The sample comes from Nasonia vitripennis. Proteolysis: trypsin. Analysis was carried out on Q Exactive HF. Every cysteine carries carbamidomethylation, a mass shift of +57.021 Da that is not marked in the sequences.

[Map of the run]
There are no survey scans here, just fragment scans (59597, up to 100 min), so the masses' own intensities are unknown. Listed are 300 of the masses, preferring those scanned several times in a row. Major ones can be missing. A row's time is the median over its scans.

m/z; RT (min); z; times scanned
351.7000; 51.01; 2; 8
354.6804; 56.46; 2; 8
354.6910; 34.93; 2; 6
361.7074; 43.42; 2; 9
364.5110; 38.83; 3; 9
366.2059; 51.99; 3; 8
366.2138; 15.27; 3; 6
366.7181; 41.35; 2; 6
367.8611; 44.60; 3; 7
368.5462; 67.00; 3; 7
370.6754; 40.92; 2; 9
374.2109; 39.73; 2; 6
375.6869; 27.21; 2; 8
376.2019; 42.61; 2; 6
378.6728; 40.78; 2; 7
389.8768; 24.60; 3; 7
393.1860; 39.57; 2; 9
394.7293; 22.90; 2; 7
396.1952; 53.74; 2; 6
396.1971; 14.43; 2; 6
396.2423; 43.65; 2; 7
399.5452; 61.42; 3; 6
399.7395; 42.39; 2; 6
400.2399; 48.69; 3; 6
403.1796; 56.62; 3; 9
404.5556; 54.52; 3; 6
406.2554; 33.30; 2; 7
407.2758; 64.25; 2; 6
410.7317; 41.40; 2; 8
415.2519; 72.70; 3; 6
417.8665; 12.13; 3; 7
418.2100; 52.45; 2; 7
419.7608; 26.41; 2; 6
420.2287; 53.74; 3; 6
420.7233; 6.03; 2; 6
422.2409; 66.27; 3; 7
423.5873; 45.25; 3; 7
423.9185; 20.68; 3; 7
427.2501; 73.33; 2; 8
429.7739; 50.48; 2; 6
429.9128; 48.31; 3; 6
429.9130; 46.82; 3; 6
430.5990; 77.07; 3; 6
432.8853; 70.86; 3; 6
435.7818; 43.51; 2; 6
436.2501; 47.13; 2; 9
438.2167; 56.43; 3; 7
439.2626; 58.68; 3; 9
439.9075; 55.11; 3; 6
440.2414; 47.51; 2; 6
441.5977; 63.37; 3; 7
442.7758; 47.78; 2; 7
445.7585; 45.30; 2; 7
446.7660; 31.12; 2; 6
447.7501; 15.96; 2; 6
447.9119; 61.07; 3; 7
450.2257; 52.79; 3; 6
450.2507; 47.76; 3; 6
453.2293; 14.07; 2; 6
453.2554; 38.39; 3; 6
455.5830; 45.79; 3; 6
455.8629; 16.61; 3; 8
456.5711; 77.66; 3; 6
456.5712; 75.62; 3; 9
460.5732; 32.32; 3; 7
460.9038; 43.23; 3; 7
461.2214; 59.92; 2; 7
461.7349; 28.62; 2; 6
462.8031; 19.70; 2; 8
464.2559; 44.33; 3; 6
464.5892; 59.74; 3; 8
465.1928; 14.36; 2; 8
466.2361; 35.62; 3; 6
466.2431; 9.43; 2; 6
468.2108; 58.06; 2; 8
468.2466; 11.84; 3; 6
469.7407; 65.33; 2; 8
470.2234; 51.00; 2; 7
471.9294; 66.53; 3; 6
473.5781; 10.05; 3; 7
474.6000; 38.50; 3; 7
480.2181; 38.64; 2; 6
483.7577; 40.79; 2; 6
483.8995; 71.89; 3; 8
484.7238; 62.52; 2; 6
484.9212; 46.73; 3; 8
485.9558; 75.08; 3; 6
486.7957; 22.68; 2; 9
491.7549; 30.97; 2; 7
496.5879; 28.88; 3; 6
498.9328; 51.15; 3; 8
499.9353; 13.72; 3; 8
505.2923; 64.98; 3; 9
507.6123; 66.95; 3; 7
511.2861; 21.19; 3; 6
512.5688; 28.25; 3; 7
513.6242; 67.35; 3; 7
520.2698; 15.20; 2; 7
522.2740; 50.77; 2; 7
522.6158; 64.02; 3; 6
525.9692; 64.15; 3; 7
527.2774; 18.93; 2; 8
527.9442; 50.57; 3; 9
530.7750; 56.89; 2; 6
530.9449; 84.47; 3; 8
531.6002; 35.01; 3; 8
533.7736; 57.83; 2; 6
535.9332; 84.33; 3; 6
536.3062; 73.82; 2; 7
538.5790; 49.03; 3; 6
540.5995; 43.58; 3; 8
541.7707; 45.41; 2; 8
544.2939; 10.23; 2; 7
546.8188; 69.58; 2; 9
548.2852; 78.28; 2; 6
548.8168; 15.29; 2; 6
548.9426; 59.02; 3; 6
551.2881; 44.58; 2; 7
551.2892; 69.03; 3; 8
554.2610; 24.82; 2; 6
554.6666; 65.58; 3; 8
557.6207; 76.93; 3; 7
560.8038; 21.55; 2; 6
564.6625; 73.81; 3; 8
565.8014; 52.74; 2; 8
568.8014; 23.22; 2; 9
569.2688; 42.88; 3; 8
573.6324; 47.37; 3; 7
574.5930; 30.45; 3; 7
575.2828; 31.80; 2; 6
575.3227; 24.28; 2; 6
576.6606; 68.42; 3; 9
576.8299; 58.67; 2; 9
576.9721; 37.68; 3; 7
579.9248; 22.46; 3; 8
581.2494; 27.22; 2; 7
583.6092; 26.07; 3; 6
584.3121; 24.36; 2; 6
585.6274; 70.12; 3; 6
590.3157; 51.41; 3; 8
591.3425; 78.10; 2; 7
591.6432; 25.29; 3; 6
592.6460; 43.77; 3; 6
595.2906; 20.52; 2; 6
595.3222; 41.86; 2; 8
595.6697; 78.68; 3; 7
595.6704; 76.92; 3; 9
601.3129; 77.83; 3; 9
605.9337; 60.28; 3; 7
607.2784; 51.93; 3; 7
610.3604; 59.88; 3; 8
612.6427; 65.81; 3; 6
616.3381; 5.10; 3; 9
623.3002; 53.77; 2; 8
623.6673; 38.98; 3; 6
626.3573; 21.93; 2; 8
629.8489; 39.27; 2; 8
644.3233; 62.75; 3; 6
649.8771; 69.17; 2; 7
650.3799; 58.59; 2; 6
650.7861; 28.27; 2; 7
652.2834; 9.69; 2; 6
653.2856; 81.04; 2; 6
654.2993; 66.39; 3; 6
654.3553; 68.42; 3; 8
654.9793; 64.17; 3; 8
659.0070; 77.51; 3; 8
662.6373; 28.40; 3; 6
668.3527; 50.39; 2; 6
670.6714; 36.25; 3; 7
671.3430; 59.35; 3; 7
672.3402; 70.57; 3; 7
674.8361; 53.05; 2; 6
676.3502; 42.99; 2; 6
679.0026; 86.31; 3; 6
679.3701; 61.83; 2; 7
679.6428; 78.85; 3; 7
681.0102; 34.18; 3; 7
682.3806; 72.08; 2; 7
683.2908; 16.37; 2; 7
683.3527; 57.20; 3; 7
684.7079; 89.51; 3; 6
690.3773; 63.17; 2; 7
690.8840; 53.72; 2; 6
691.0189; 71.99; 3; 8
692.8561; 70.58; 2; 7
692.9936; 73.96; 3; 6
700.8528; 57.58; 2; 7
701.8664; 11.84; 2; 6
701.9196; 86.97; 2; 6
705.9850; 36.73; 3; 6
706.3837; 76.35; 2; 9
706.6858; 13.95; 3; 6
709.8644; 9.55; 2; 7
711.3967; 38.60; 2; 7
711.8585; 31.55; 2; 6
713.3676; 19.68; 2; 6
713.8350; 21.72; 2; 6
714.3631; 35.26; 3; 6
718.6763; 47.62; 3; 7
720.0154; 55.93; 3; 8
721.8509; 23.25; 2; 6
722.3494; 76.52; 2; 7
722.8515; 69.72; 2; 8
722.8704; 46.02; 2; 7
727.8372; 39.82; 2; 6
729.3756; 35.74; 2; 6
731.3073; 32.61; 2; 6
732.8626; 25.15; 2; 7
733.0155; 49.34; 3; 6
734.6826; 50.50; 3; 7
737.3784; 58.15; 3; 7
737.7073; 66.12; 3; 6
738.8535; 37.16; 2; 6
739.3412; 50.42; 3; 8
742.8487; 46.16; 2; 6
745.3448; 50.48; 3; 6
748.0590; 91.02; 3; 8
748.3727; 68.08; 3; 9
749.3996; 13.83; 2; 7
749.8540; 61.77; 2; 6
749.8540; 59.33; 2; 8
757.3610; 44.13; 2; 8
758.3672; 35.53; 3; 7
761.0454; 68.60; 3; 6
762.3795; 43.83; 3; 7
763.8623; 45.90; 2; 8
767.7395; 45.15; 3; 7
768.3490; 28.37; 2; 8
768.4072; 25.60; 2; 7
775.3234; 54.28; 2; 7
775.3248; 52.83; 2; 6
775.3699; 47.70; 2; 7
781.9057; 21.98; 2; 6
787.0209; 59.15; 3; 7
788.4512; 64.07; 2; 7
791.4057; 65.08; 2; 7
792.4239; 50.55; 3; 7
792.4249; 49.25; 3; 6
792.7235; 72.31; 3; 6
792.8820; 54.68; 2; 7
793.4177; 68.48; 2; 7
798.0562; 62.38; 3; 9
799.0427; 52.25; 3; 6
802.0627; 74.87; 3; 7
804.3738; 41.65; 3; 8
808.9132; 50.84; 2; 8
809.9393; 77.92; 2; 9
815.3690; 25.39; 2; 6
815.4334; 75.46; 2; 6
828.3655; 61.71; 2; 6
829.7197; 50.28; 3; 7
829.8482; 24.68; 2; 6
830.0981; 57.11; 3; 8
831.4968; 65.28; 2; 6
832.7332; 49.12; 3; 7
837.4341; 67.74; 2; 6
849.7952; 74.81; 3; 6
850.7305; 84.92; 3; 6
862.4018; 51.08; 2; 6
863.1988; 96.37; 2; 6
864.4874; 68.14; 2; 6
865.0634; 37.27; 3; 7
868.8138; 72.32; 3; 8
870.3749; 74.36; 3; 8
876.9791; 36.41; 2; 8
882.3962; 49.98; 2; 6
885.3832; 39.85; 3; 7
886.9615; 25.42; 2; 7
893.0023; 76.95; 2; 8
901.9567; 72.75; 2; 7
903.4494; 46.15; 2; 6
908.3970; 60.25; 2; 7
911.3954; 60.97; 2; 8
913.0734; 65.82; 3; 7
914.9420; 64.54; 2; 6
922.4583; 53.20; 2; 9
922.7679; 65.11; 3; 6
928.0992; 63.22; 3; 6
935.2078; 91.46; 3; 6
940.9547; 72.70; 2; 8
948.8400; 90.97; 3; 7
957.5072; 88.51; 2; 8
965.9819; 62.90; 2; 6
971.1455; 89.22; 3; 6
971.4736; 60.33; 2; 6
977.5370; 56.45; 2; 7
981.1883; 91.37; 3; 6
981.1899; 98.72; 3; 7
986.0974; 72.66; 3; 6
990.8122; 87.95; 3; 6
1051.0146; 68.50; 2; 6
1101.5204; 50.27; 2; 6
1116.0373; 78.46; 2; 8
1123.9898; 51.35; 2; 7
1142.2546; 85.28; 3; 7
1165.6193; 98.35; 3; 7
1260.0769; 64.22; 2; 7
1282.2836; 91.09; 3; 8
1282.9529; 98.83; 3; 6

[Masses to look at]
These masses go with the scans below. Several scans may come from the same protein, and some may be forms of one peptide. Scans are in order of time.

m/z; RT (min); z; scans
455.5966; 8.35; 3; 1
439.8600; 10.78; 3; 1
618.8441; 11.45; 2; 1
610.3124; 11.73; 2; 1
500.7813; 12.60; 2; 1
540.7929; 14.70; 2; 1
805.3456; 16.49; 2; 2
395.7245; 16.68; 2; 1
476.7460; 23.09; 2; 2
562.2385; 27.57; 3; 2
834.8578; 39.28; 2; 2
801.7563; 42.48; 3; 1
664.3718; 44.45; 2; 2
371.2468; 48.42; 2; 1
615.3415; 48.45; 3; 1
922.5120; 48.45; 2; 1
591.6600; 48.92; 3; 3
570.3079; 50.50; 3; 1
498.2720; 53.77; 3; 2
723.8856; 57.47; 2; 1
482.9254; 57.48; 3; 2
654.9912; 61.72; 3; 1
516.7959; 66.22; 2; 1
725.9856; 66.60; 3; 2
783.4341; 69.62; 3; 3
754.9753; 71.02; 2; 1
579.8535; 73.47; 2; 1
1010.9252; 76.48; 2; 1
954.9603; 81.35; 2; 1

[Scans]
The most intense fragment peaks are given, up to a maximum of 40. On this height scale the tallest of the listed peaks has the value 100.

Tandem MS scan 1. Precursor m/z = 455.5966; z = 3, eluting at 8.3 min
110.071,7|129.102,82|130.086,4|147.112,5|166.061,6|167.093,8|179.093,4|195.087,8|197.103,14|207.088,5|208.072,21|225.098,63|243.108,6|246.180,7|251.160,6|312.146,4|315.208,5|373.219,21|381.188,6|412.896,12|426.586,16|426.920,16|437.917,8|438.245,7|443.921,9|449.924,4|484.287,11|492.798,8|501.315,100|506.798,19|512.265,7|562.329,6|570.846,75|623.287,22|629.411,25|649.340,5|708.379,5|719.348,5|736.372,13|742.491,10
Suggested sequence: SHGVNQLKPTRK, confident
Fragment matches: 147.11 [y(1)] | 501.32 [y(4)] | 251.16 [y(4)++] | 629.41 [y(5)] | 315.21 [y(5)++] | 742.49 [y(6)] | 492.80 [y(8)++] | 570.85 [y(10)++] | 426.59 [y(11)+++] | 225.10 [b(2)] | 381.19 [b(4)] | 623.29 [b(6)] | 312.15 [b(6)++] | 736.37 [b(7)] | 129.10 [y(1)-H2O] | 130.09 [y(1)-NH3] | 484.29 [y(4)-NH3] | 562.33 [y(10)-NH3++] | 207.09 [b(2)-H2O] | 719.35 [b(7)-NH3] | 197.10 [a(2)] | 708.38 [a(7)] | 449.92 [p-NH3+++] | 167.09 [int. HG-CO] | 195.09 [int. HG] | 243.11 [int. NQ] | 110.07 [Imm-H] | 426.92 [y(11)+++ isotope]

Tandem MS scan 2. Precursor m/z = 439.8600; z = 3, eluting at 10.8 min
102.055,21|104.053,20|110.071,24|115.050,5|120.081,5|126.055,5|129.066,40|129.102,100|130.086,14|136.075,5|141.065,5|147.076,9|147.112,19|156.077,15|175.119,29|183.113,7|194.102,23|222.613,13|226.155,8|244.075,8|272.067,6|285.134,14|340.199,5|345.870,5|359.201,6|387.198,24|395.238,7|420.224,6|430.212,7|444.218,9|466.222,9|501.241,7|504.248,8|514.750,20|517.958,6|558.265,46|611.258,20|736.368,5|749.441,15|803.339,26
Suggested sequence: ECPKGGMGGGPDR, confident
Fragment matches: 175.12 [y(1)] | 387.20 [y(3)] | 194.10 [y(3)++] | 444.22 [y(4)] | 222.61 [y(4)++] | 501.24 [y(5)] | 558.27 [y(6)] | 803.34 [y(9)] | 466.22 [y(10)++] | 514.75 [y(11)++] | 272.07 [b(2)-H2O] | 611.26 [b(6)-H2O] | 102.06 [a(1)] | 115.05 [int. GG] | 226.16 [int. PK] | 340.20 [int. PKGG] | 104.05 [Imm-M]

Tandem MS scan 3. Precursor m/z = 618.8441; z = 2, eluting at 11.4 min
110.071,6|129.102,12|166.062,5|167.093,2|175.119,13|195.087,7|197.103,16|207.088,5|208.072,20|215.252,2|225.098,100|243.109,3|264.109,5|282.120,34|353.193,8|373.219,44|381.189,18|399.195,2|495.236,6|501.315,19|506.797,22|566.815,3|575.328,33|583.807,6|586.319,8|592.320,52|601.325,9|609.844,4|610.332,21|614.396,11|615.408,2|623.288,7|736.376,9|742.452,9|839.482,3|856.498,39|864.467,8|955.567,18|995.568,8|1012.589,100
Relative to scan 1, the neutral mass is about 128.09 Da lighter. Shared peaks include that scan's b(2), b(4), b(6) and b(7). Moved by the same mass, divided by the ion's charge: that scan's y(4) to 373.22 (y(3) here), y(5) to 501.32 (y(4) here), y(6) to 614.40 (y(5) here), y(10)++ to 506.80 (y(9)++ here).
Suggested sequence: SHGVNQLKPTR, confident
Fragment matches: 175.12 [y(1)] | 373.22 [y(3)] | 501.32 [y(4)] | 614.40 [y(5)] | 742.45 [y(6)] | 856.50 [y(7)] | 955.57 [y(8)] | 1012.59 [y(9)] | 506.80 [y(9)++] | 575.33 [y(10)++] | 225.10 [b(2)] | 282.12 [b(3)] | 381.19 [b(4)] | 623.29 [b(6)] | 736.38 [b(7)] | 864.47 [b(8)] | 995.57 [y(9)-NH3] | 566.82 [y(10)-NH3++] | 207.09 [b(2)-H2O] | 264.11 [b(3)-H2O] | 197.10 [a(2)] | 353.19 [a(4)] | 609.84 [p-H2O++] | 610.33 [p-NH3++] | 167.09 [int. HG-CO] | 195.09 [int. HG] | 243.11 [int. NQ] | 399.20 [int. GVNQ] | 110.07 [Imm-H]

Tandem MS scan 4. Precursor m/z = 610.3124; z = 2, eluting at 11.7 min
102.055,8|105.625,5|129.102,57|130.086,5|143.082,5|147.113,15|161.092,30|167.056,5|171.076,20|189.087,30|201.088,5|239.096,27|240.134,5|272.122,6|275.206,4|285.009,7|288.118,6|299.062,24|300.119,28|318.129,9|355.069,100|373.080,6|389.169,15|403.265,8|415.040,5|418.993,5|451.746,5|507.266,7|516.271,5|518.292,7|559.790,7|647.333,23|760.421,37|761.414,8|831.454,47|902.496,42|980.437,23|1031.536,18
Suggested sequence: TSEAALEDQKK, confident
Fragment matches: 147.11 [y(1)] | 275.21 [y(2)] | 403.27 [y(3)] | 518.29 [y(4)] | 647.33 [y(5)] | 760.42 [y(6)] | 831.45 [y(7)] | 902.50 [y(8)] | 451.75 [y(8)++] | 1031.54 [y(9)] | 516.27 [y(9)++] | 559.79 [y(10)++] | 189.09 [b(2)] | 318.13 [b(3)] | 389.17 [b(4)] | 129.10 [y(1)-H2O] | 130.09 [y(1)-NH3] | 507.27 [y(9)-H2O++] | 171.08 [b(2)-H2O] | 300.12 [b(3)-H2O] | 161.09 [a(2)] | 143.08 [int. AA] | 201.09 [int. EA] | 272.12 [int. EAA] | 288.12 [int. SEA] | 102.06 [Imm-E]

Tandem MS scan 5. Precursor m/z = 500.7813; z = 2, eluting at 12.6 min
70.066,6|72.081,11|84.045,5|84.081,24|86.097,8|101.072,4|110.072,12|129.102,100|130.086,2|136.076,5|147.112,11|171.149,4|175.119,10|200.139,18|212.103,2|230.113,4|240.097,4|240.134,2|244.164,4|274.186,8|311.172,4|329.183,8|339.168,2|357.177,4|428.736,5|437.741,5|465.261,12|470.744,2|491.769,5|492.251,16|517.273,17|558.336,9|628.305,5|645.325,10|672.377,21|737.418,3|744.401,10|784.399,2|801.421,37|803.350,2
Suggested sequence: AKENGLNVR, confident
Fragment matches: 175.12 [y(1)] | 274.19 [y(2)] | 558.34 [y(5)] | 672.38 [y(6)] | 801.42 [y(7)] | 465.26 [y(8)++] | 200.14 [b(2)] | 329.18 [b(3)] | 784.40 [y(7)-NH3] | 311.17 [b(3)-H2O] | 72.08 [Imm-V] | 84.05 [Imm-E-H2O] | 84.08 [Imm-K-NH3] | 86.10 [Imm-L/I]

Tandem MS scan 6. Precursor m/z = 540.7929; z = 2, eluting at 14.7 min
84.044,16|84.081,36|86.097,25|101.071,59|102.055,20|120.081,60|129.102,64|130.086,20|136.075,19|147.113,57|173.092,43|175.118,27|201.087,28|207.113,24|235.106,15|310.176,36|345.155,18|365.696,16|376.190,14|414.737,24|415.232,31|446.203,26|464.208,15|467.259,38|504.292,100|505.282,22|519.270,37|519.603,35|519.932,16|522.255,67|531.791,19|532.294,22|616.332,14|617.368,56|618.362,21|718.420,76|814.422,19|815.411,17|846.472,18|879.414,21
Suggested sequence: FSQTIGGSRK, confident
Fragment matches: 147.11 [y(1)] | 504.29 [y(5)] | 617.37 [y(6)] | 718.42 [y(7)] | 846.47 [y(8)] | 467.26 [y(9)++] | 235.11 [b(2)] | 464.21 [b(4)] | 129.10 [y(1)-H2O] | 130.09 [y(1)-NH3] | 414.74 [y(8)-H2O++] | 415.23 [y(8)-NH3++] | 345.16 [b(3)-H2O] | 446.20 [b(4)-H2O] | 207.11 [a(2)] | 531.79 [p-H2O++] | 84.04 [Imm-Q-NH3] | 84.08 [Imm-K-NH3] | 86.10 [Imm-L/I] | 101.07 [Imm-Q] | 120.08 [Imm-F] | 532.29 [p-H2O++ isotope]

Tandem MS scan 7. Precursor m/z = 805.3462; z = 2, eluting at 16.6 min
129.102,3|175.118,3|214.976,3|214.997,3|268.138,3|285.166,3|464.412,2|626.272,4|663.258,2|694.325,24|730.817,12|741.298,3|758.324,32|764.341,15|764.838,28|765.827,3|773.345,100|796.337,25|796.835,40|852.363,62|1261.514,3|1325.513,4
Suggested sequence: QRPGM[+15.9949]GDPEQCYR, fairly confident
Fragment matches: 175.12 [y(1)] | 626.27 [y(4)] | 852.36 [y(6)] | 1325.51 [y(11)] | 663.26 [y(11)++] | 285.17 [b(2)] | 758.32 [b(7)] | 1261.51 [y(11)-CH4SO] | 268.14 [b(2)-NH3] | 694.33 [b(7)-CH4SO] | 741.30 [b(7)-NH3] | 773.35 [p-CH4SO++] | 796.34 [p-H2O++] | 796.84 [p-NH3++]

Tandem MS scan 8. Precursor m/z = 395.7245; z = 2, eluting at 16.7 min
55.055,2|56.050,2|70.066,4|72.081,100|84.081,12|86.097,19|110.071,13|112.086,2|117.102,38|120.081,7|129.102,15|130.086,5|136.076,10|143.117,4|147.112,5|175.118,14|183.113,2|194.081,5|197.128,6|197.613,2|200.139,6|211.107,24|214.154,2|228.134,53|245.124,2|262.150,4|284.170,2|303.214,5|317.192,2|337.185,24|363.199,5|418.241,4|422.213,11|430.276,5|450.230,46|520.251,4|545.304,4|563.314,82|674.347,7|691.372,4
Suggested sequence: VQISTSR, confident
Fragment matches: 175.12 [y(1)] | 262.15 [y(2)] | 363.20 [y(3)] | 450.23 [y(4)] | 563.31 [y(5)] | 691.37 [y(6)] | 228.13 [b(2)] | 245.12 [y(2)-NH3] | 545.30 [y(5)-H2O] | 674.35 [y(6)-NH3] | 337.19 [y(6)-H2O++] | 211.11 [b(2)-NH3] | 200.14 [a(2)] | 72.08 [Imm-V] | 86.10 [Imm-L/I] | 112.09 [Imm-R-NH3]

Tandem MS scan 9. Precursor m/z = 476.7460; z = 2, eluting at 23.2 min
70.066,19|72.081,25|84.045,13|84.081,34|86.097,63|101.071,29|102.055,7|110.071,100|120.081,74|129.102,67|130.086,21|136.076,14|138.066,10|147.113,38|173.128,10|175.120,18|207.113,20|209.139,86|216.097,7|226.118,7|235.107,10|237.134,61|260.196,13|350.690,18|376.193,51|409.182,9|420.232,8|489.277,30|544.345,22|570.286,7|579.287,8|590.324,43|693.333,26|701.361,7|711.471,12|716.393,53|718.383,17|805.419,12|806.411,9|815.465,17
Relative to scan 6, the neutral mass is about 128.09 Da lighter. The peaks in common include scan 6's b(2). Shifted by that mass: that scan's y(5) to 376.19 (y(4) here), y(6) to 489.28 (y(5) here), y(7) to 590.32 (y(6) here), y(8) to 718.38 (y(7) here).
Suggested sequence: FSQTIGGSR, confident
Fragment matches: 175.12 [y(1)] | 376.19 [y(4)] | 489.28 [y(5)] | 590.32 [y(6)] | 718.38 [y(7)] | 805.42 [y(8)] | 235.11 [b(2)] | 701.36 [y(7)-NH3] | 350.69 [y(7)-H2O++] | 207.11 [a(2)] | 84.05 [Imm-Q-NH3] | 86.10 [Imm-L/I] | 101.07 [Imm-Q] | 120.08 [Imm-F]
Apparently also in the isolation window: HVGDLGNIK (2+), giving 147.11 [y(1)] | 237.13 [b(2)] | 260.20 [y(2)] | 409.18 [b(4)] | 544.35 [y(5)] | 579.29 [b(6)] | 693.33 [b(7)] | 716.39 [y(7)] | 806.41 [b(8)] | 815.47 [y(8)]

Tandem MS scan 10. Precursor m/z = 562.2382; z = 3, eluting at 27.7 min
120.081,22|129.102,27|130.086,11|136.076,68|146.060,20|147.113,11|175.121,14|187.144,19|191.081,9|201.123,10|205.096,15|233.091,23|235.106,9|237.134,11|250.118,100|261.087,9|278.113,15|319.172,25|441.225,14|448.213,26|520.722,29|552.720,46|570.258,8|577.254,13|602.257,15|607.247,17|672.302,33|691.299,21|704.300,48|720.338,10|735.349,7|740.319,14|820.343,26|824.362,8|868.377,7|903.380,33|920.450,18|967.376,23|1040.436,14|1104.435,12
Suggested sequence: NYGFVHM[+15.9949]ENEESGR, confident
Fragment matches: 175.12 [y(1)] | 319.17 [y(3)] | 448.21 [y(4)] | 577.25 [y(5)] | 691.30 [y(6)] | 820.34 [y(7)] | 967.38 [y(8)] | 1104.44 [y(9)] | 552.72 [y(9)++] | 602.26 [y(10)++] | 704.30 [y(12)++] | 278.11 [b(2)] | 903.38 [y(8)-CH4SO] | 1040.44 [y(9)-CH4SO] | 520.72 [y(9)-CH4SO++] | 570.26 [y(10)-CH4SO++] | 672.30 [y(12)-CH4SO++] | 261.09 [b(2)-NH3] | 250.12 [a(2)] | 205.10 [int. GF] | 237.13 [int. VH] | 441.23 [int. GFVH] | 120.08 [Imm-F] | 136.08 [Imm-Y]

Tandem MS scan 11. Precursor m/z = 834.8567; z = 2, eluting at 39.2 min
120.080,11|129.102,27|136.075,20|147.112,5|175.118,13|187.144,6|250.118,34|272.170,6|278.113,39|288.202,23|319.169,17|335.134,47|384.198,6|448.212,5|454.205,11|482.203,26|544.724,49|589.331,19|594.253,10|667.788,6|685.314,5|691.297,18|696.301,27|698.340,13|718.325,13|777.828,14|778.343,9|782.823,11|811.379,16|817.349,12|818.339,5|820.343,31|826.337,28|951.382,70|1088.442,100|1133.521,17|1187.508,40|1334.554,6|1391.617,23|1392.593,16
Against scan 10, the neutral mass is about 15.99 Da lighter. Recurring here: scan 10's b(2), y(1), y(3), y(4), y(6) and y(7). Moved by the same mass, divided by the ion's charge: scan 10's y(8) to 951.38, y(9) to 1088.44, y(9)++ to 544.72, y(10)++ to 594.25, y(12)++ to 696.30.
Suggested sequence: NYGFVHMENEESGR, confident
Fragment matches: 175.12 [y(1)] | 319.17 [y(3)] | 448.21 [y(4)] | 691.30 [y(6)] | 820.34 [y(7)] | 951.38 [y(8)] | 1088.44 [y(9)] | 544.72 [y(9)++] | 1187.51 [y(10)] | 594.25 [y(10)++] | 1334.55 [y(11)] | 667.79 [y(11)++] | 1391.62 [y(12)] | 696.30 [y(12)++] | 777.83 [y(13)++] | 278.11 [b(2)] | 335.13 [b(3)] | 482.20 [b(4)] | 718.33 [b(6)] | 250.12 [a(2)] | 454.21 [a(4)] | 826.34 [p-NH3++] | 120.08 [Imm-F] | 136.08 [Imm-Y]

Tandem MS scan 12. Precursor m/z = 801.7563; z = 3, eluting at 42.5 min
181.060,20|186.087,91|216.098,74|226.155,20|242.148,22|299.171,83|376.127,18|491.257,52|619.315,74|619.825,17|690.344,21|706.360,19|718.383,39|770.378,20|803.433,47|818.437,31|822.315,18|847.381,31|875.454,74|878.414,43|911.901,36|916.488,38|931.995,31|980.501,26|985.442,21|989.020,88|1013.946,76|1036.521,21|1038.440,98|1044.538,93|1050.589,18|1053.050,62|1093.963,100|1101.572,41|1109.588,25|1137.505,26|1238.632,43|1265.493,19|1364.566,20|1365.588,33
Suggested sequence: NAIQNLNGQLVHGQPIKCEAAK, confident
Fragment matches: 706.36 [y(6)] | 916.49 [y(8)] | 1044.54 [y(9)] | 1101.57 [y(10)] | 1238.63 [y(11)] | 619.83 [y(11)++] | 818.44 [y(15)++] | 875.45 [y(16)++] | 932.00 [y(17)++] | 989.02 [y(18)++] | 1053.05 [y(19)++] | 1109.59 [y(20)++] | 186.09 [b(2)] | 299.17 [b(3)] | 980.50 [y(18)-NH3++] | 242.15 [int. IQ]

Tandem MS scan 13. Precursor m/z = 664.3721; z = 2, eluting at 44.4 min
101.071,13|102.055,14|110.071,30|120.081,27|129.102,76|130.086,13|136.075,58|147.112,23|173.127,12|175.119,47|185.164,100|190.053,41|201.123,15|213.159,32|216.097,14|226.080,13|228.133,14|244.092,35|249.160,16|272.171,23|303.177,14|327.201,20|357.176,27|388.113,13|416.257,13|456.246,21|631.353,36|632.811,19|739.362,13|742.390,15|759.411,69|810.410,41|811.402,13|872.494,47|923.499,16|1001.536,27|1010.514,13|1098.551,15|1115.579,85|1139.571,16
Suggested sequence: VINELQNTIQR, confident
Fragment matches: 175.12 [y(1)] | 303.18 [y(2)] | 416.26 [y(3)] | 631.35 [y(5)] | 759.41 [y(6)] | 872.49 [y(7)] | 1001.54 [y(8)] | 1115.58 [y(9)] | 213.16 [b(2)] | 327.20 [b(3)] | 456.25 [b(4)] | 742.39 [y(6)-NH3] | 1098.55 [y(9)-NH3] | 185.16 [a(2)] | 216.10 [int. NT] | 226.08 [int. NE-H2O] | 228.13 [int. IN] | 244.09 [int. NE] | 357.18 [int. INE] | 101.07 [Imm-Q] | 102.06 [Imm-E]

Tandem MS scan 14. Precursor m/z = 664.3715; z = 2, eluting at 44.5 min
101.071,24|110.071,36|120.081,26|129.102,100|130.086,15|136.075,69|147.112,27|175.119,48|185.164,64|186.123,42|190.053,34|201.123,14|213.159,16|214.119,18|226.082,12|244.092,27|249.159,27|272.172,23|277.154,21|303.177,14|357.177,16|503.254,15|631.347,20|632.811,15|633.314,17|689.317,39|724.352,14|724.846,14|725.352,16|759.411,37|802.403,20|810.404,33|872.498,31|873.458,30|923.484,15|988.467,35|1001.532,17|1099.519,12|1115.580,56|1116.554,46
The same precursor as scan 13 and at about the same time. Shared peaks include that scan's b(2), y(1), y(2), y(5), y(6), y(7), y(8) and y(9).
Suggested sequence: VINELQNTIQR, confident
Fragment matches: 175.12 [y(1)] | 303.18 [y(2)] | 631.35 [y(5)] | 759.41 [y(6)] | 872.50 [y(7)] | 1001.53 [y(8)] | 1115.58 [y(9)] | 213.16 [b(2)] | 185.16 [a(2)] | 357.18 [int. INE] | 101.07 [Imm-Q]
Apparently also in the isolation window: NVQDAIADAEQR (2+), giving 214.12 [b(2)] | 503.25 [y(4)] | 689.32 [y(6)] | 802.40 [y(7)] | 988.47 [y(9)]

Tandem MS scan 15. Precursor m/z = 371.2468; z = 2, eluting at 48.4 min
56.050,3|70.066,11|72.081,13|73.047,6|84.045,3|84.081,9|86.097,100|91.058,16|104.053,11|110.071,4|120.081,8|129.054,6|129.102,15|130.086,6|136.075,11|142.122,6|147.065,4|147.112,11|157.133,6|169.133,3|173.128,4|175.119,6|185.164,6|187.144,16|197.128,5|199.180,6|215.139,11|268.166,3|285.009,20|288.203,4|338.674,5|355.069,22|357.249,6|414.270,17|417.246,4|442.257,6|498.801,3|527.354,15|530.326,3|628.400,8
Suggested sequence: LTIGPLK, confident
Fragment matches: 147.11 [y(1)] | 357.25 [y(3)] | 414.27 [y(4)] | 527.35 [y(5)] | 628.40 [y(6)] | 215.14 [b(2)] | 129.10 [y(1)-H2O] | 130.09 [y(1)-NH3] | 197.13 [b(2)-H2O] | 187.14 [a(2)] | 268.17 [int. IGP] | 70.07 [Imm-P] | 84.08 [Imm-K-NH3] | 86.10 [Imm-L/I]

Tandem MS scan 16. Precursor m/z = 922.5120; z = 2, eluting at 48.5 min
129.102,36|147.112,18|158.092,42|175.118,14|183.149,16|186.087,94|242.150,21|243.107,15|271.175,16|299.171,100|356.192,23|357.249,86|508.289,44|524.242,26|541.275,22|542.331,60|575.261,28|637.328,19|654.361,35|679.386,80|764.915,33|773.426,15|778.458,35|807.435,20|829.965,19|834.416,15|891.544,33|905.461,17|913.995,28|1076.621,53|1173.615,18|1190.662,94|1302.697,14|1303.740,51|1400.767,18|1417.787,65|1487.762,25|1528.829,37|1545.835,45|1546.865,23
Relative to scan 12, this peptide measures about 559.24 Da lighter. Recurring here: that scan's b(2) and b(3). Moved by the same mass, divided by the ion's charge: that scan's y(8) to 357.25 (y(3) here), y(10) to 542.33 (y(5) here), y(11) to 679.39 (y(6) here), y(19)++ to 773.43 (y(14)++ here), y(20)++ to 829.97 (y(15)++ here).
Suggested sequence: NAIQNLNGQLVHGQPIK, confident
Fragment matches: 147.11 [y(1)] | 357.25 [y(3)] | 542.33 [y(5)] | 679.39 [y(6)] | 778.46 [y(7)] | 891.54 [y(8)] | 1076.62 [y(10)] | 1190.66 [y(11)] | 1303.74 [y(12)] | 1417.79 [y(13)] | 1545.84 [y(14)] | 773.43 [y(14)++] | 829.97 [y(15)++] | 186.09 [b(2)] | 299.17 [b(3)] | 541.28 [b(5)] | 654.36 [b(6)] | 1302.70 [b(12)] | 1487.76 [b(14)] | 129.10 [y(1)-H2O] | 1173.62 [y(11)-NH3] | 1400.77 [y(13)-NH3] | 1528.83 [y(14)-NH3] | 764.92 [y(14)-NH3++] | 524.24 [b(5)-NH3] | 637.33 [b(6)-NH3] | 158.09 [a(2)] | 271.18 [a(3)] | 914.00 [p-NH3++] | 242.15 [int. IQ] | 243.11 [int. QN] | 356.19 [int. IQN]

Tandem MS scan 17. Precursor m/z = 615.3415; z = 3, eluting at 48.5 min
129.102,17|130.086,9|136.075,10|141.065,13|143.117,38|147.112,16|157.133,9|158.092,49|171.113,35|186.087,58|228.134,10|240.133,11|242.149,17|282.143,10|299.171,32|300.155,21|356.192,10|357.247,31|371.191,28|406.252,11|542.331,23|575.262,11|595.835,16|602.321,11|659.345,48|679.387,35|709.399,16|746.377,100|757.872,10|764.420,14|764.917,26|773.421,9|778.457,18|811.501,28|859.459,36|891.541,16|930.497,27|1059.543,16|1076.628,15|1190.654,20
Same neutral mass as scan 16, at another charge and at about the same time. The peaks in common include scan 16's y(3), y(5), y(6), y(7), y(8), y(10), y(11) and y(14)++.
Suggested sequence: NAIQNLNGQLVHGQPIK, confident
Fragment matches: 147.11 [y(1)] | 357.25 [y(3)] | 542.33 [y(5)] | 679.39 [y(6)] | 778.46 [y(7)] | 891.54 [y(8)] | 1076.63 [y(10)] | 1190.65 [y(11)] | 595.84 [y(11)++] | 709.40 [y(13)++] | 773.42 [y(14)++] | 186.09 [b(2)] | 299.17 [b(3)] | 129.10 [y(1)-H2O] | 130.09 [y(1)-NH3] | 764.92 [y(14)-NH3++] | 282.14 [b(3)-NH3] | 158.09 [a(2)] | 228.13 [int. NL] | 242.15 [int. IQ] | 356.19 [int. IQN]

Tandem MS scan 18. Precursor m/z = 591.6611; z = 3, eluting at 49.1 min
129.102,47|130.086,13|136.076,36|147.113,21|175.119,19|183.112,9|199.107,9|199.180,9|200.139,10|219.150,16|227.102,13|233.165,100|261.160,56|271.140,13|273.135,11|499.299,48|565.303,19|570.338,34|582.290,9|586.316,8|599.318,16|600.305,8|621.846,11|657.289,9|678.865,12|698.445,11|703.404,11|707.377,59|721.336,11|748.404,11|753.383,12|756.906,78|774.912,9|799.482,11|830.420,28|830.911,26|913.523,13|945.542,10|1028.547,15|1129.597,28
Suggested sequence: IFVGNLTDNTKAPQVR, confident
Fragment matches: 175.12 [y(1)] | 499.30 [y(4)] | 570.34 [y(5)] | 799.48 [y(7)] | 913.52 [y(8)] | 1028.55 [y(9)] | 1129.60 [y(10)] | 565.30 [y(10)++] | 621.85 [y(11)++] | 678.87 [y(12)++] | 707.38 [y(13)++] | 756.91 [y(14)++] | 261.16 [b(2)] | 748.40 [y(14)-NH3++] | 233.17 [a(2)] | 200.14 [int. KA] | 271.14 [int. VGN]

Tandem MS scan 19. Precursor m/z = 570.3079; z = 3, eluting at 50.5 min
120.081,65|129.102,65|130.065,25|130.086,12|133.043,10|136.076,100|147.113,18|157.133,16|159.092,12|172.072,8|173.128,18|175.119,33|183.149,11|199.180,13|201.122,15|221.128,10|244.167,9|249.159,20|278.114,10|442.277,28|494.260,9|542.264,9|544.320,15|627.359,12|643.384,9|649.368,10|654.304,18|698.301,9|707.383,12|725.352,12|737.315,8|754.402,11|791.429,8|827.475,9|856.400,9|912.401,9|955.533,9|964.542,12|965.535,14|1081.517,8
Suggested sequence: FNELIHGASIGQPVAR, fairly confident
Fragment matches: 175.12 [y(1)] | 442.28 [y(4)] | 627.36 [y(6)] | 827.48 [y(8)] | 955.53 [y(10)] | 120.08 [Imm-F]

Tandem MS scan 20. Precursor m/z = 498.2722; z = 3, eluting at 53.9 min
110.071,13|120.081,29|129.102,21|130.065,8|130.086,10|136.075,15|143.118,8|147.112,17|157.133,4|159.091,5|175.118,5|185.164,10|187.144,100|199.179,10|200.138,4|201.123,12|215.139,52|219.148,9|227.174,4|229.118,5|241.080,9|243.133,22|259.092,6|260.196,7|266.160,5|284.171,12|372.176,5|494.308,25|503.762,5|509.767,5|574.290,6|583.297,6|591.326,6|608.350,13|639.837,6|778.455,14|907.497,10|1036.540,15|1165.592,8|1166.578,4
Suggested sequence: TLIEEEGLNPLHK, confident
Fragment matches: 147.11 [y(1)] | 284.17 [y(2)] | 494.31 [y(4)] | 608.35 [y(5)] | 778.46 [y(7)] | 907.50 [y(8)] | 1036.54 [y(9)] | 1165.59 [y(10)] | 583.30 [y(10)++] | 639.84 [y(11)++] | 215.14 [b(2)] | 129.10 [y(1)-H2O] | 130.09 [y(1)-NH3] | 266.16 [y(2)-H2O] | 591.33 [y(5)-NH3] | 509.77 [y(9)-H2O++] | 574.29 [y(10)-H2O++] | 187.14 [a(2)] | 199.18 [int. LI-CO] | 227.17 [int. LI] | 241.08 [int. EE-H2O] | 243.13 [int. IE] | 259.09 [int. EE] | 372.18 [int. IEE] | 110.07 [Imm-H]

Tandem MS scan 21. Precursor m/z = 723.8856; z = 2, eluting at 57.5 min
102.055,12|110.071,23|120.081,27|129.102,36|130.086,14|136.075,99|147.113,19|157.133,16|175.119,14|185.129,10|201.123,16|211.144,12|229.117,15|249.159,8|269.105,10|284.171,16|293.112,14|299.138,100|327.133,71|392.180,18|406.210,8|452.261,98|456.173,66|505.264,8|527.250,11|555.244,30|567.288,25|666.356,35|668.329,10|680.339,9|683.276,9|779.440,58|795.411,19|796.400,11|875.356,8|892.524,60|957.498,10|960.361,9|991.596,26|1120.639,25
Suggested sequence: YYEVILVDPAHK, confident
Fragment matches: 147.11 [y(1)] | 284.17 [y(2)] | 452.26 [y(4)] | 567.29 [y(5)] | 666.36 [y(6)] | 779.44 [y(7)] | 892.52 [y(8)] | 991.60 [y(9)] | 1120.64 [y(10)] | 327.13 [b(2)] | 456.17 [b(3)] | 555.24 [b(4)] | 668.33 [b(5)] | 129.10 [y(1)-H2O] | 130.09 [y(1)-NH3] | 299.14 [a(2)] | 527.25 [a(4)] | 201.12 [int. EV-CO] | 229.12 [int. EV] | 293.11 [int. YE] | 392.18 [int. YEV] | 505.26 [int. YEVI] | 102.06 [Imm-E] | 110.07 [Imm-H] | 136.08 [Imm-Y]

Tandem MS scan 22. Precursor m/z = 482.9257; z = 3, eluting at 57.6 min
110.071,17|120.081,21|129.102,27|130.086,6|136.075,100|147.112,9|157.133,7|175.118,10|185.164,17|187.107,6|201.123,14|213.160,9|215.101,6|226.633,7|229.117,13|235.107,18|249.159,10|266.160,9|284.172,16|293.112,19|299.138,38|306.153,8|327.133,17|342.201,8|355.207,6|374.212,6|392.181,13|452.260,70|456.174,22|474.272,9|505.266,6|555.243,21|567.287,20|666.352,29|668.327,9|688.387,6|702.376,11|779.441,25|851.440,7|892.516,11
Same neutral mass as scan 21, at another charge and at about the same time. The peaks in common include that scan's b(5), y(1), y(2), y(4), y(5), y(6), y(7) and y(8).
Suggested sequence: YYEVILVDPAHK, confident
Fragment matches: 147.11 [y(1)] | 284.17 [y(2)] | 355.21 [y(3)] | 452.26 [y(4)] | 226.63 [y(4)++] | 567.29 [y(5)] | 666.35 [y(6)] | 779.44 [y(7)] | 892.52 [y(8)] | 374.21 [y(10)+++] | 327.13 [b(2)] | 456.17 [b(3)] | 555.24 [b(4)] | 668.33 [b(5)] | 129.10 [y(1)-H2O] | 130.09 [y(1)-NH3] | 266.16 [y(2)-H2O] | 299.14 [a(2)] | 185.16 [int. VI-CO] | 187.11 [int. VD-CO] | 201.12 [int. EV-CO] | 213.16 [int. VI] | 215.10 [int. VD] | 229.12 [int. EV] | 293.11 [int. YE] | 306.15 [int. PAH] | 342.20 [int. EVI] | 392.18 [int. YEV] | 505.27 [int. YEVI] | 110.07 [Imm-H] | 136.08 [Imm-Y]

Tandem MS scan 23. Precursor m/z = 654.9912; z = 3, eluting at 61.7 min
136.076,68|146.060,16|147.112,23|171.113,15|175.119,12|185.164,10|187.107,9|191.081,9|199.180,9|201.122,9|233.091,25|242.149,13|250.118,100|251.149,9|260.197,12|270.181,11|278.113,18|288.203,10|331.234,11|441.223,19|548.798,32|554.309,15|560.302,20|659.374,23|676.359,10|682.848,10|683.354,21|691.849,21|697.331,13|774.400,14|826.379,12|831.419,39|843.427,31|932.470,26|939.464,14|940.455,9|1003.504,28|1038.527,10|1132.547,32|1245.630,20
Suggested sequence: NYGFVHLEATGDVNDAIK, confident
Fragment matches: 147.11 [y(1)] | 260.20 [y(2)] | 331.23 [y(3)] | 560.30 [y(5)] | 659.37 [y(6)] | 774.40 [y(7)] | 932.47 [y(9)] | 1003.50 [y(10)] | 1245.63 [y(12)] | 691.85 [y(13)++] | 843.43 [y(16)++] | 278.11 [b(2)] | 831.42 [b(7)] | 1132.55 [b(10)] | 682.85 [y(13)-H2O++] | 250.12 [a(2)] | 251.15 [int. HL] | 441.22 [int. GFVH] | 136.08 [Imm-Y]

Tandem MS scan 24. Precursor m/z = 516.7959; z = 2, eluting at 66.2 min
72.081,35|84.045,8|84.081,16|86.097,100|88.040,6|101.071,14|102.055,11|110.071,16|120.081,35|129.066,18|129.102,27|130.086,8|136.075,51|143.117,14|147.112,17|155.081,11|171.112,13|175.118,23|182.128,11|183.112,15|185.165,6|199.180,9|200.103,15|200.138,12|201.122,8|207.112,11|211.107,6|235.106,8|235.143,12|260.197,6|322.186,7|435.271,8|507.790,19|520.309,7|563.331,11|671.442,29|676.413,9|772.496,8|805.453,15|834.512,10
Suggested sequence: QVELQLFR, confident
Fragment matches: 175.12 [y(1)] | 322.19 [y(2)] | 435.27 [y(3)] | 563.33 [y(4)] | 676.41 [y(5)] | 805.45 [y(6)] | 211.11 [b(2)-NH3] | 101.07 [a(1)] | 200.14 [a(2)] | 507.79 [p-H2O++] | 72.08 [Imm-V] | 84.05 [Imm-E-H2O] | 86.10 [Imm-L/I] | 102.06 [Imm-E] | 120.08 [Imm-F]

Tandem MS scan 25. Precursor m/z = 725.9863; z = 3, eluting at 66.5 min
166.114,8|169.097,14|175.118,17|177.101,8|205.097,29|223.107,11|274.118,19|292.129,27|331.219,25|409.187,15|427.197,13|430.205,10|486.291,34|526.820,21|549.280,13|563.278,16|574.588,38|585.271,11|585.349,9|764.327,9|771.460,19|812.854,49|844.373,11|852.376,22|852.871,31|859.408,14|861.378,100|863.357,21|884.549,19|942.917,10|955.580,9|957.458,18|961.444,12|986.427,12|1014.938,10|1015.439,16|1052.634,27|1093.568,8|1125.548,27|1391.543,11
Suggested sequence: FGSYPPFQDYDSYYDRR, confident
Fragment matches: 175.12 [y(1)] | 331.22 [y(2)] | 166.11 [y(2)++] | 859.41 [y(6)] | 430.21 [y(6)++] | 764.33 [y(11)++] | 812.85 [y(12)++] | 861.38 [y(13)++] | 942.92 [y(14)++] | 986.43 [y(15)++] | 1014.94 [y(16)++] | 205.10 [b(2)] | 292.13 [b(3)] | 852.38 [y(13)-H2O++] | 852.87 [y(13)-NH3++] | 274.12 [b(3)-H2O] | 177.10 [a(2)] | 1015.44 [y(16)++ isotope]

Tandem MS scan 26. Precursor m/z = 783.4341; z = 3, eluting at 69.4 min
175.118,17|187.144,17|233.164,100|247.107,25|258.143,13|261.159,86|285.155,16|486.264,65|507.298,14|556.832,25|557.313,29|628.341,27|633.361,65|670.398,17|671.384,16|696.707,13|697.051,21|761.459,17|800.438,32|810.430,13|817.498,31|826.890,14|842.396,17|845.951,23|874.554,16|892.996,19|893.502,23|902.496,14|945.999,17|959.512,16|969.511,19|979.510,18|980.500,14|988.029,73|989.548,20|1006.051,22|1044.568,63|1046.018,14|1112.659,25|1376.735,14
Suggested sequence: IFIGNLADKTTNADIKPLFEK, confident
Fragment matches: 633.36 [y(5)] | 761.46 [y(6)] | 874.55 [y(7)] | 989.55 [y(8)] | 1376.74 [y(12)] | 810.43 [y(14)++] | 845.95 [y(15)++] | 902.50 [y(16)++] | 959.51 [y(17)++] | 988.03 [y(18)++] | 1044.57 [y(19)++] | 261.16 [b(2)] | 258.14 [y(2)-H2O] | 893.50 [y(16)-H2O++] | 979.51 [y(18)-NH3++] | 233.16 [a(2)] | 285.16 [int. IGN]

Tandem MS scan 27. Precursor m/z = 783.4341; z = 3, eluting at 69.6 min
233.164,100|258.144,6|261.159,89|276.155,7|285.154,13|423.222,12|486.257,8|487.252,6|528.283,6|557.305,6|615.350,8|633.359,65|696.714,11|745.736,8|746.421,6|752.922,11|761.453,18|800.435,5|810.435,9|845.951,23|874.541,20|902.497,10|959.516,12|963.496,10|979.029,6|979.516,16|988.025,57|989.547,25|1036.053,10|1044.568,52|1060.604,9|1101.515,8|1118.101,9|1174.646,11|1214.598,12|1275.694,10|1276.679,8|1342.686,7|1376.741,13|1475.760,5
The same precursor as scan 26 and at about the same time. The peaks in common include that scan's y(7), y(12), y(14)++, y(15)++, y(16)++, y(17)++, y(18)++ and y(19)++.
Suggested sequence: IFIGNLADKTTNADIKPLFEK, confident
Fragment matches: 276.16 [y(2)] | 423.22 [y(3)] | 633.36 [y(5)] | 761.45 [y(6)] | 874.54 [y(7)] | 1060.60 [y(9)] | 1275.69 [y(11)] | 1376.74 [y(12)] | 752.92 [y(13)++] | 810.44 [y(14)++] | 845.95 [y(15)++] | 902.50 [y(16)++] | 959.52 [y(17)++] | 988.03 [y(18)++] | 1044.57 [y(19)++] | 696.71 [y(19)+++] | 1118.10 [y(20)++] | 745.74 [y(20)+++] | 261.16 [b(2)] | 1174.65 [b(11)] | 258.14 [y(2)-H2O] | 615.35 [y(5)-H2O] | 979.03 [y(18)-H2O++] | 979.52 [y(18)-NH3++] | 1036.05 [y(19)-NH3++] | 528.28 [b(5)-NH3] | 1342.69 [b(13)-NH3] | 233.16 [a(2)] | 285.15 [int. IGN] | 487.25 [int. PLFE]

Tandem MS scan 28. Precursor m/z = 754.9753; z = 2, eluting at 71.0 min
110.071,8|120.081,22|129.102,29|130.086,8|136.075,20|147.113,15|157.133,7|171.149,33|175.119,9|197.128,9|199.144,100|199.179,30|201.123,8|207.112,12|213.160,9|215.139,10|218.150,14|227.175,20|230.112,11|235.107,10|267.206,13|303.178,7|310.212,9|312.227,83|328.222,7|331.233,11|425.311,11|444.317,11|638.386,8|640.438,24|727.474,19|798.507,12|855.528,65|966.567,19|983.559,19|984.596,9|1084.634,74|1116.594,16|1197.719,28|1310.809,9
Suggested sequence: VVIITQGASPVLLAK, confident
Fragment matches: 147.11 [y(1)] | 218.15 [y(2)] | 331.23 [y(3)] | 444.32 [y(4)] | 640.44 [y(6)] | 727.47 [y(7)] | 798.51 [y(8)] | 855.53 [y(9)] | 1084.63 [y(11)] | 1197.72 [y(12)] | 1310.81 [y(13)] | 199.14 [b(2)] | 312.23 [b(3)] | 425.31 [b(4)] | 966.57 [b(10)] | 129.10 [y(1)-H2O] | 130.09 [y(1)-NH3] | 201.12 [y(2)-NH3] | 171.15 [a(2)] | 197.13 [int. PV] | 199.18 [int. II-CO] | 213.16 [int. VI] | 215.14 [int. IT] | 227.18 [int. II] | 230.11 [int. TQ] | 310.21 [int. PVL] | 328.22 [int. IIT]

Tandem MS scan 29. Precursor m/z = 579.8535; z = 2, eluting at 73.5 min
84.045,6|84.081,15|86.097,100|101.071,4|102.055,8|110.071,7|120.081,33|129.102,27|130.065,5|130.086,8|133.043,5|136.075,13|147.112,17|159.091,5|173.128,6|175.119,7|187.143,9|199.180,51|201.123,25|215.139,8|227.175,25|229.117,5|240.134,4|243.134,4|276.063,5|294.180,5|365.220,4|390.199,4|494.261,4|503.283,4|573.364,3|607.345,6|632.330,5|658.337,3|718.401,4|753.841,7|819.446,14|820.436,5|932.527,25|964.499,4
Suggested sequence: LILTETLLDK, fairly confident
Fragment matches: 147.11 [y(1)] | 718.40 [y(6)] | 819.45 [y(7)] | 932.53 [y(8)] | 227.18 [b(2)] | 129.10 [y(1)-H2O] | 130.09 [y(1)-NH3] | 199.18 [a(2)] | 187.14 [int. LT-CO] | 201.12 [int. LD-CO] | 215.14 [int. LT] | 229.12 [int. LD] | 84.05 [Imm-E-H2O] | 84.08 [Imm-K-NH3] | 86.10 [Imm-L/I] | 102.06 [Imm-E]

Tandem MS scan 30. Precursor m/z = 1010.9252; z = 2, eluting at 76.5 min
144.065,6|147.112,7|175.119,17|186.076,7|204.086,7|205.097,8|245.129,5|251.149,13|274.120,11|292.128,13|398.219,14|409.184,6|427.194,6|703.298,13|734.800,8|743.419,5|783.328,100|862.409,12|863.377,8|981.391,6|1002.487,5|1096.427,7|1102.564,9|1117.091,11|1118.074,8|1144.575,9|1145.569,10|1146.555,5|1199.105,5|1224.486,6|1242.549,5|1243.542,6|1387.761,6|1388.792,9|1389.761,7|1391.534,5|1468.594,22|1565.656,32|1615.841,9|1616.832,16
Suggested sequence: FGSYPPFQDYDSYYDR via the M+1 peak, confident
Fragment matches: 175.12 [y(1)] | 703.30 [y(5)] | 981.39 [y(7)] | 1096.43 [y(8)] | 1224.49 [y(9)] | 1468.59 [y(11)] | 734.80 [y(11)++] | 1565.66 [y(12)] | 783.33 [y(12)++] | 205.10 [b(2)] | 292.13 [b(3)] | 274.12 [b(3)-H2O] | 245.13 [int. PF]

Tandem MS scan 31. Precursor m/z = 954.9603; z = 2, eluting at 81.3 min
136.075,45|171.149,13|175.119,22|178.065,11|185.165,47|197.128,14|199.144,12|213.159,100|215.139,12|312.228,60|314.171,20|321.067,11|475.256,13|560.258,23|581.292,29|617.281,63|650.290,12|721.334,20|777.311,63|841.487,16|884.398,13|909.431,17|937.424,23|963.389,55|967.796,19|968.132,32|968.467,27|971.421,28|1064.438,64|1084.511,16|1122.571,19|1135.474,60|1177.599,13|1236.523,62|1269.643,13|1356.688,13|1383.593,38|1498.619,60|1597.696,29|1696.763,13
Suggested sequence: LVVVDFTATWCGPCQR, confident
Fragment matches: 175.12 [y(1)] | 560.26 [y(4)] | 617.28 [y(5)] | 777.31 [y(6)] | 963.39 [y(7)] | 1064.44 [y(8)] | 1135.47 [y(9)] | 1236.52 [y(10)] | 1383.59 [y(11)] | 1498.62 [y(12)] | 1597.70 [y(13)] | 1696.76 [y(14)] | 213.16 [b(2)] | 312.23 [b(3)] | 185.17 [a(2)] | 171.15 [int. VV-CO] | 199.14 [int. VV] | 314.17 [int. VVD]

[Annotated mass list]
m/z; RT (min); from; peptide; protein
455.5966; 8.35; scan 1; SHGVNQLKPTRK; Ribosomal protein L15 (A0A7M7R3L3)
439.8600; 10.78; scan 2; ECPKGGMGGGPDR; adenosine kinase (A0A7M7T743)
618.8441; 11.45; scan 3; SHGVNQLKPTR; Ribosomal protein L15 (A0A7M7R3L3)
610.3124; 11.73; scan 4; TSEAALEDQKK; Structural maintenance of chromosomes protein (A0A7M6UUX6)
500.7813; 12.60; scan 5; AKENGLNVR; adenosine kinase (A0A7M7T743)
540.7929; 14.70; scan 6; FSQTIGGSRK; Ribosomal protein L15 (A0A7M7R3L3)
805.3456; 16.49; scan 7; QRPGM[+15.9949]GDPEQCYR; adenosine kinase (A0A7M7T743)
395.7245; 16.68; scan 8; VQISTSR; adenosine kinase (A0A7M7T743)
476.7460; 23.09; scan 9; FSQTIGGSR; Ribosomal protein L15 (A0A7M7R3L3)
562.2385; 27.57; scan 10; NYGFVHM[+15.9949]ENEESGR; adenosine kinase (A0A7M7T743)
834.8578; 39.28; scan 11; NYGFVHMENEESGR; adenosine kinase (A0A7M7T743)
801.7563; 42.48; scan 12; NAIQNLNGQLVHGQPIKCEAAK; adenosine kinase (A0A7M7T743)
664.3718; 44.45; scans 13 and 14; VINELQNTIQR; Structural maintenance of chromosomes protein (A0A7M6UUX6)
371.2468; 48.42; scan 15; LTIGPLK; Structural maintenance of chromosomes protein (A0A7M6UUX6)
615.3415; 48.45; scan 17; NAIQNLNGQLVHGQPIK; adenosine kinase (A0A7M7T743)
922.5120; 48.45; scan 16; NAIQNLNGQLVHGQPIK; adenosine kinase (A0A7M7T743)
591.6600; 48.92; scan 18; IFVGNLTDNTKAPQVR; adenosine kinase (A0A7M7T743)
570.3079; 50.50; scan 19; FNELIHGASIGQPVAR; Structural maintenance of chromosomes protein (A0A7M6UUX6)
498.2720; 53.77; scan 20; TLIEEEGLNPLHK; Neprilysin-2 (A0A7M7H5N6)
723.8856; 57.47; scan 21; YYEVILVDPAHK; Ribosomal protein L15 (A0A7M7R3L3)
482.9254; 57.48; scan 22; YYEVILVDPAHK; Ribosomal protein L15 (A0A7M7R3L3)
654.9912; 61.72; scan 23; NYGFVHLEATGDVNDAIK; adenosine kinase (A0A7M7T743)
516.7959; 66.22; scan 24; QVELQLFR; Structural maintenance of chromosomes protein (A0A7M6UUX6)
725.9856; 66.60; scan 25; FGSYPPFQDYDSYYDRR; adenosine kinase (A0A7M7T743)
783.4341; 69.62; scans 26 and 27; IFIGNLADKTTNADIKPLFEK; adenosine kinase (A0A7M7T743)
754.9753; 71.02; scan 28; VVIITQGASPVLLAK; adenosine kinase (A0A7M7T743)
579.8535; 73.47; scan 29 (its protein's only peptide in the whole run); LILTETLLDK; C1q-like venom protein (B8Y9E1) (rests on one peptide)
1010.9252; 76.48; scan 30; FGSYPPFQDYDSYYDR via the M+1 peak; adenosine kinase (A0A7M7T743)
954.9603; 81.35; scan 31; LVVVDFTATWCGPCQR; Thioredoxin-like protein 1 (A0A7M7LK12)

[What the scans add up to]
- Scans 1, 3, 6, 9, 21 and 22: 5 peptides of Ribosomal protein L15 (100115408, A0A7M7R3L3). These scans cover residues 86-97, 129-140 and 180-189 of its 204 residues.
- Scans 2, 5, 7, 8, 10, 11, 12, 16, 17, 18, 23, 25, 26, 27, 28 and 30: 13 peptides of adenosine kinase (A0A7M7T743). These scans cover residues 12-32, 44-79, 91-106, 123-140, 154-160, 163-175, 185-197, 229-245, 405-413 and 562-576 of its 647 residues.
- Scans 4, 13, 14, 15, 19 and 24: 5 peptides of Structural maintenance of chromosomes protein (A0A7M6UUX6). These scans cover residues 20-26, 62-77, 221-228, 445-455 and 1009-1019 of its 1227 residues.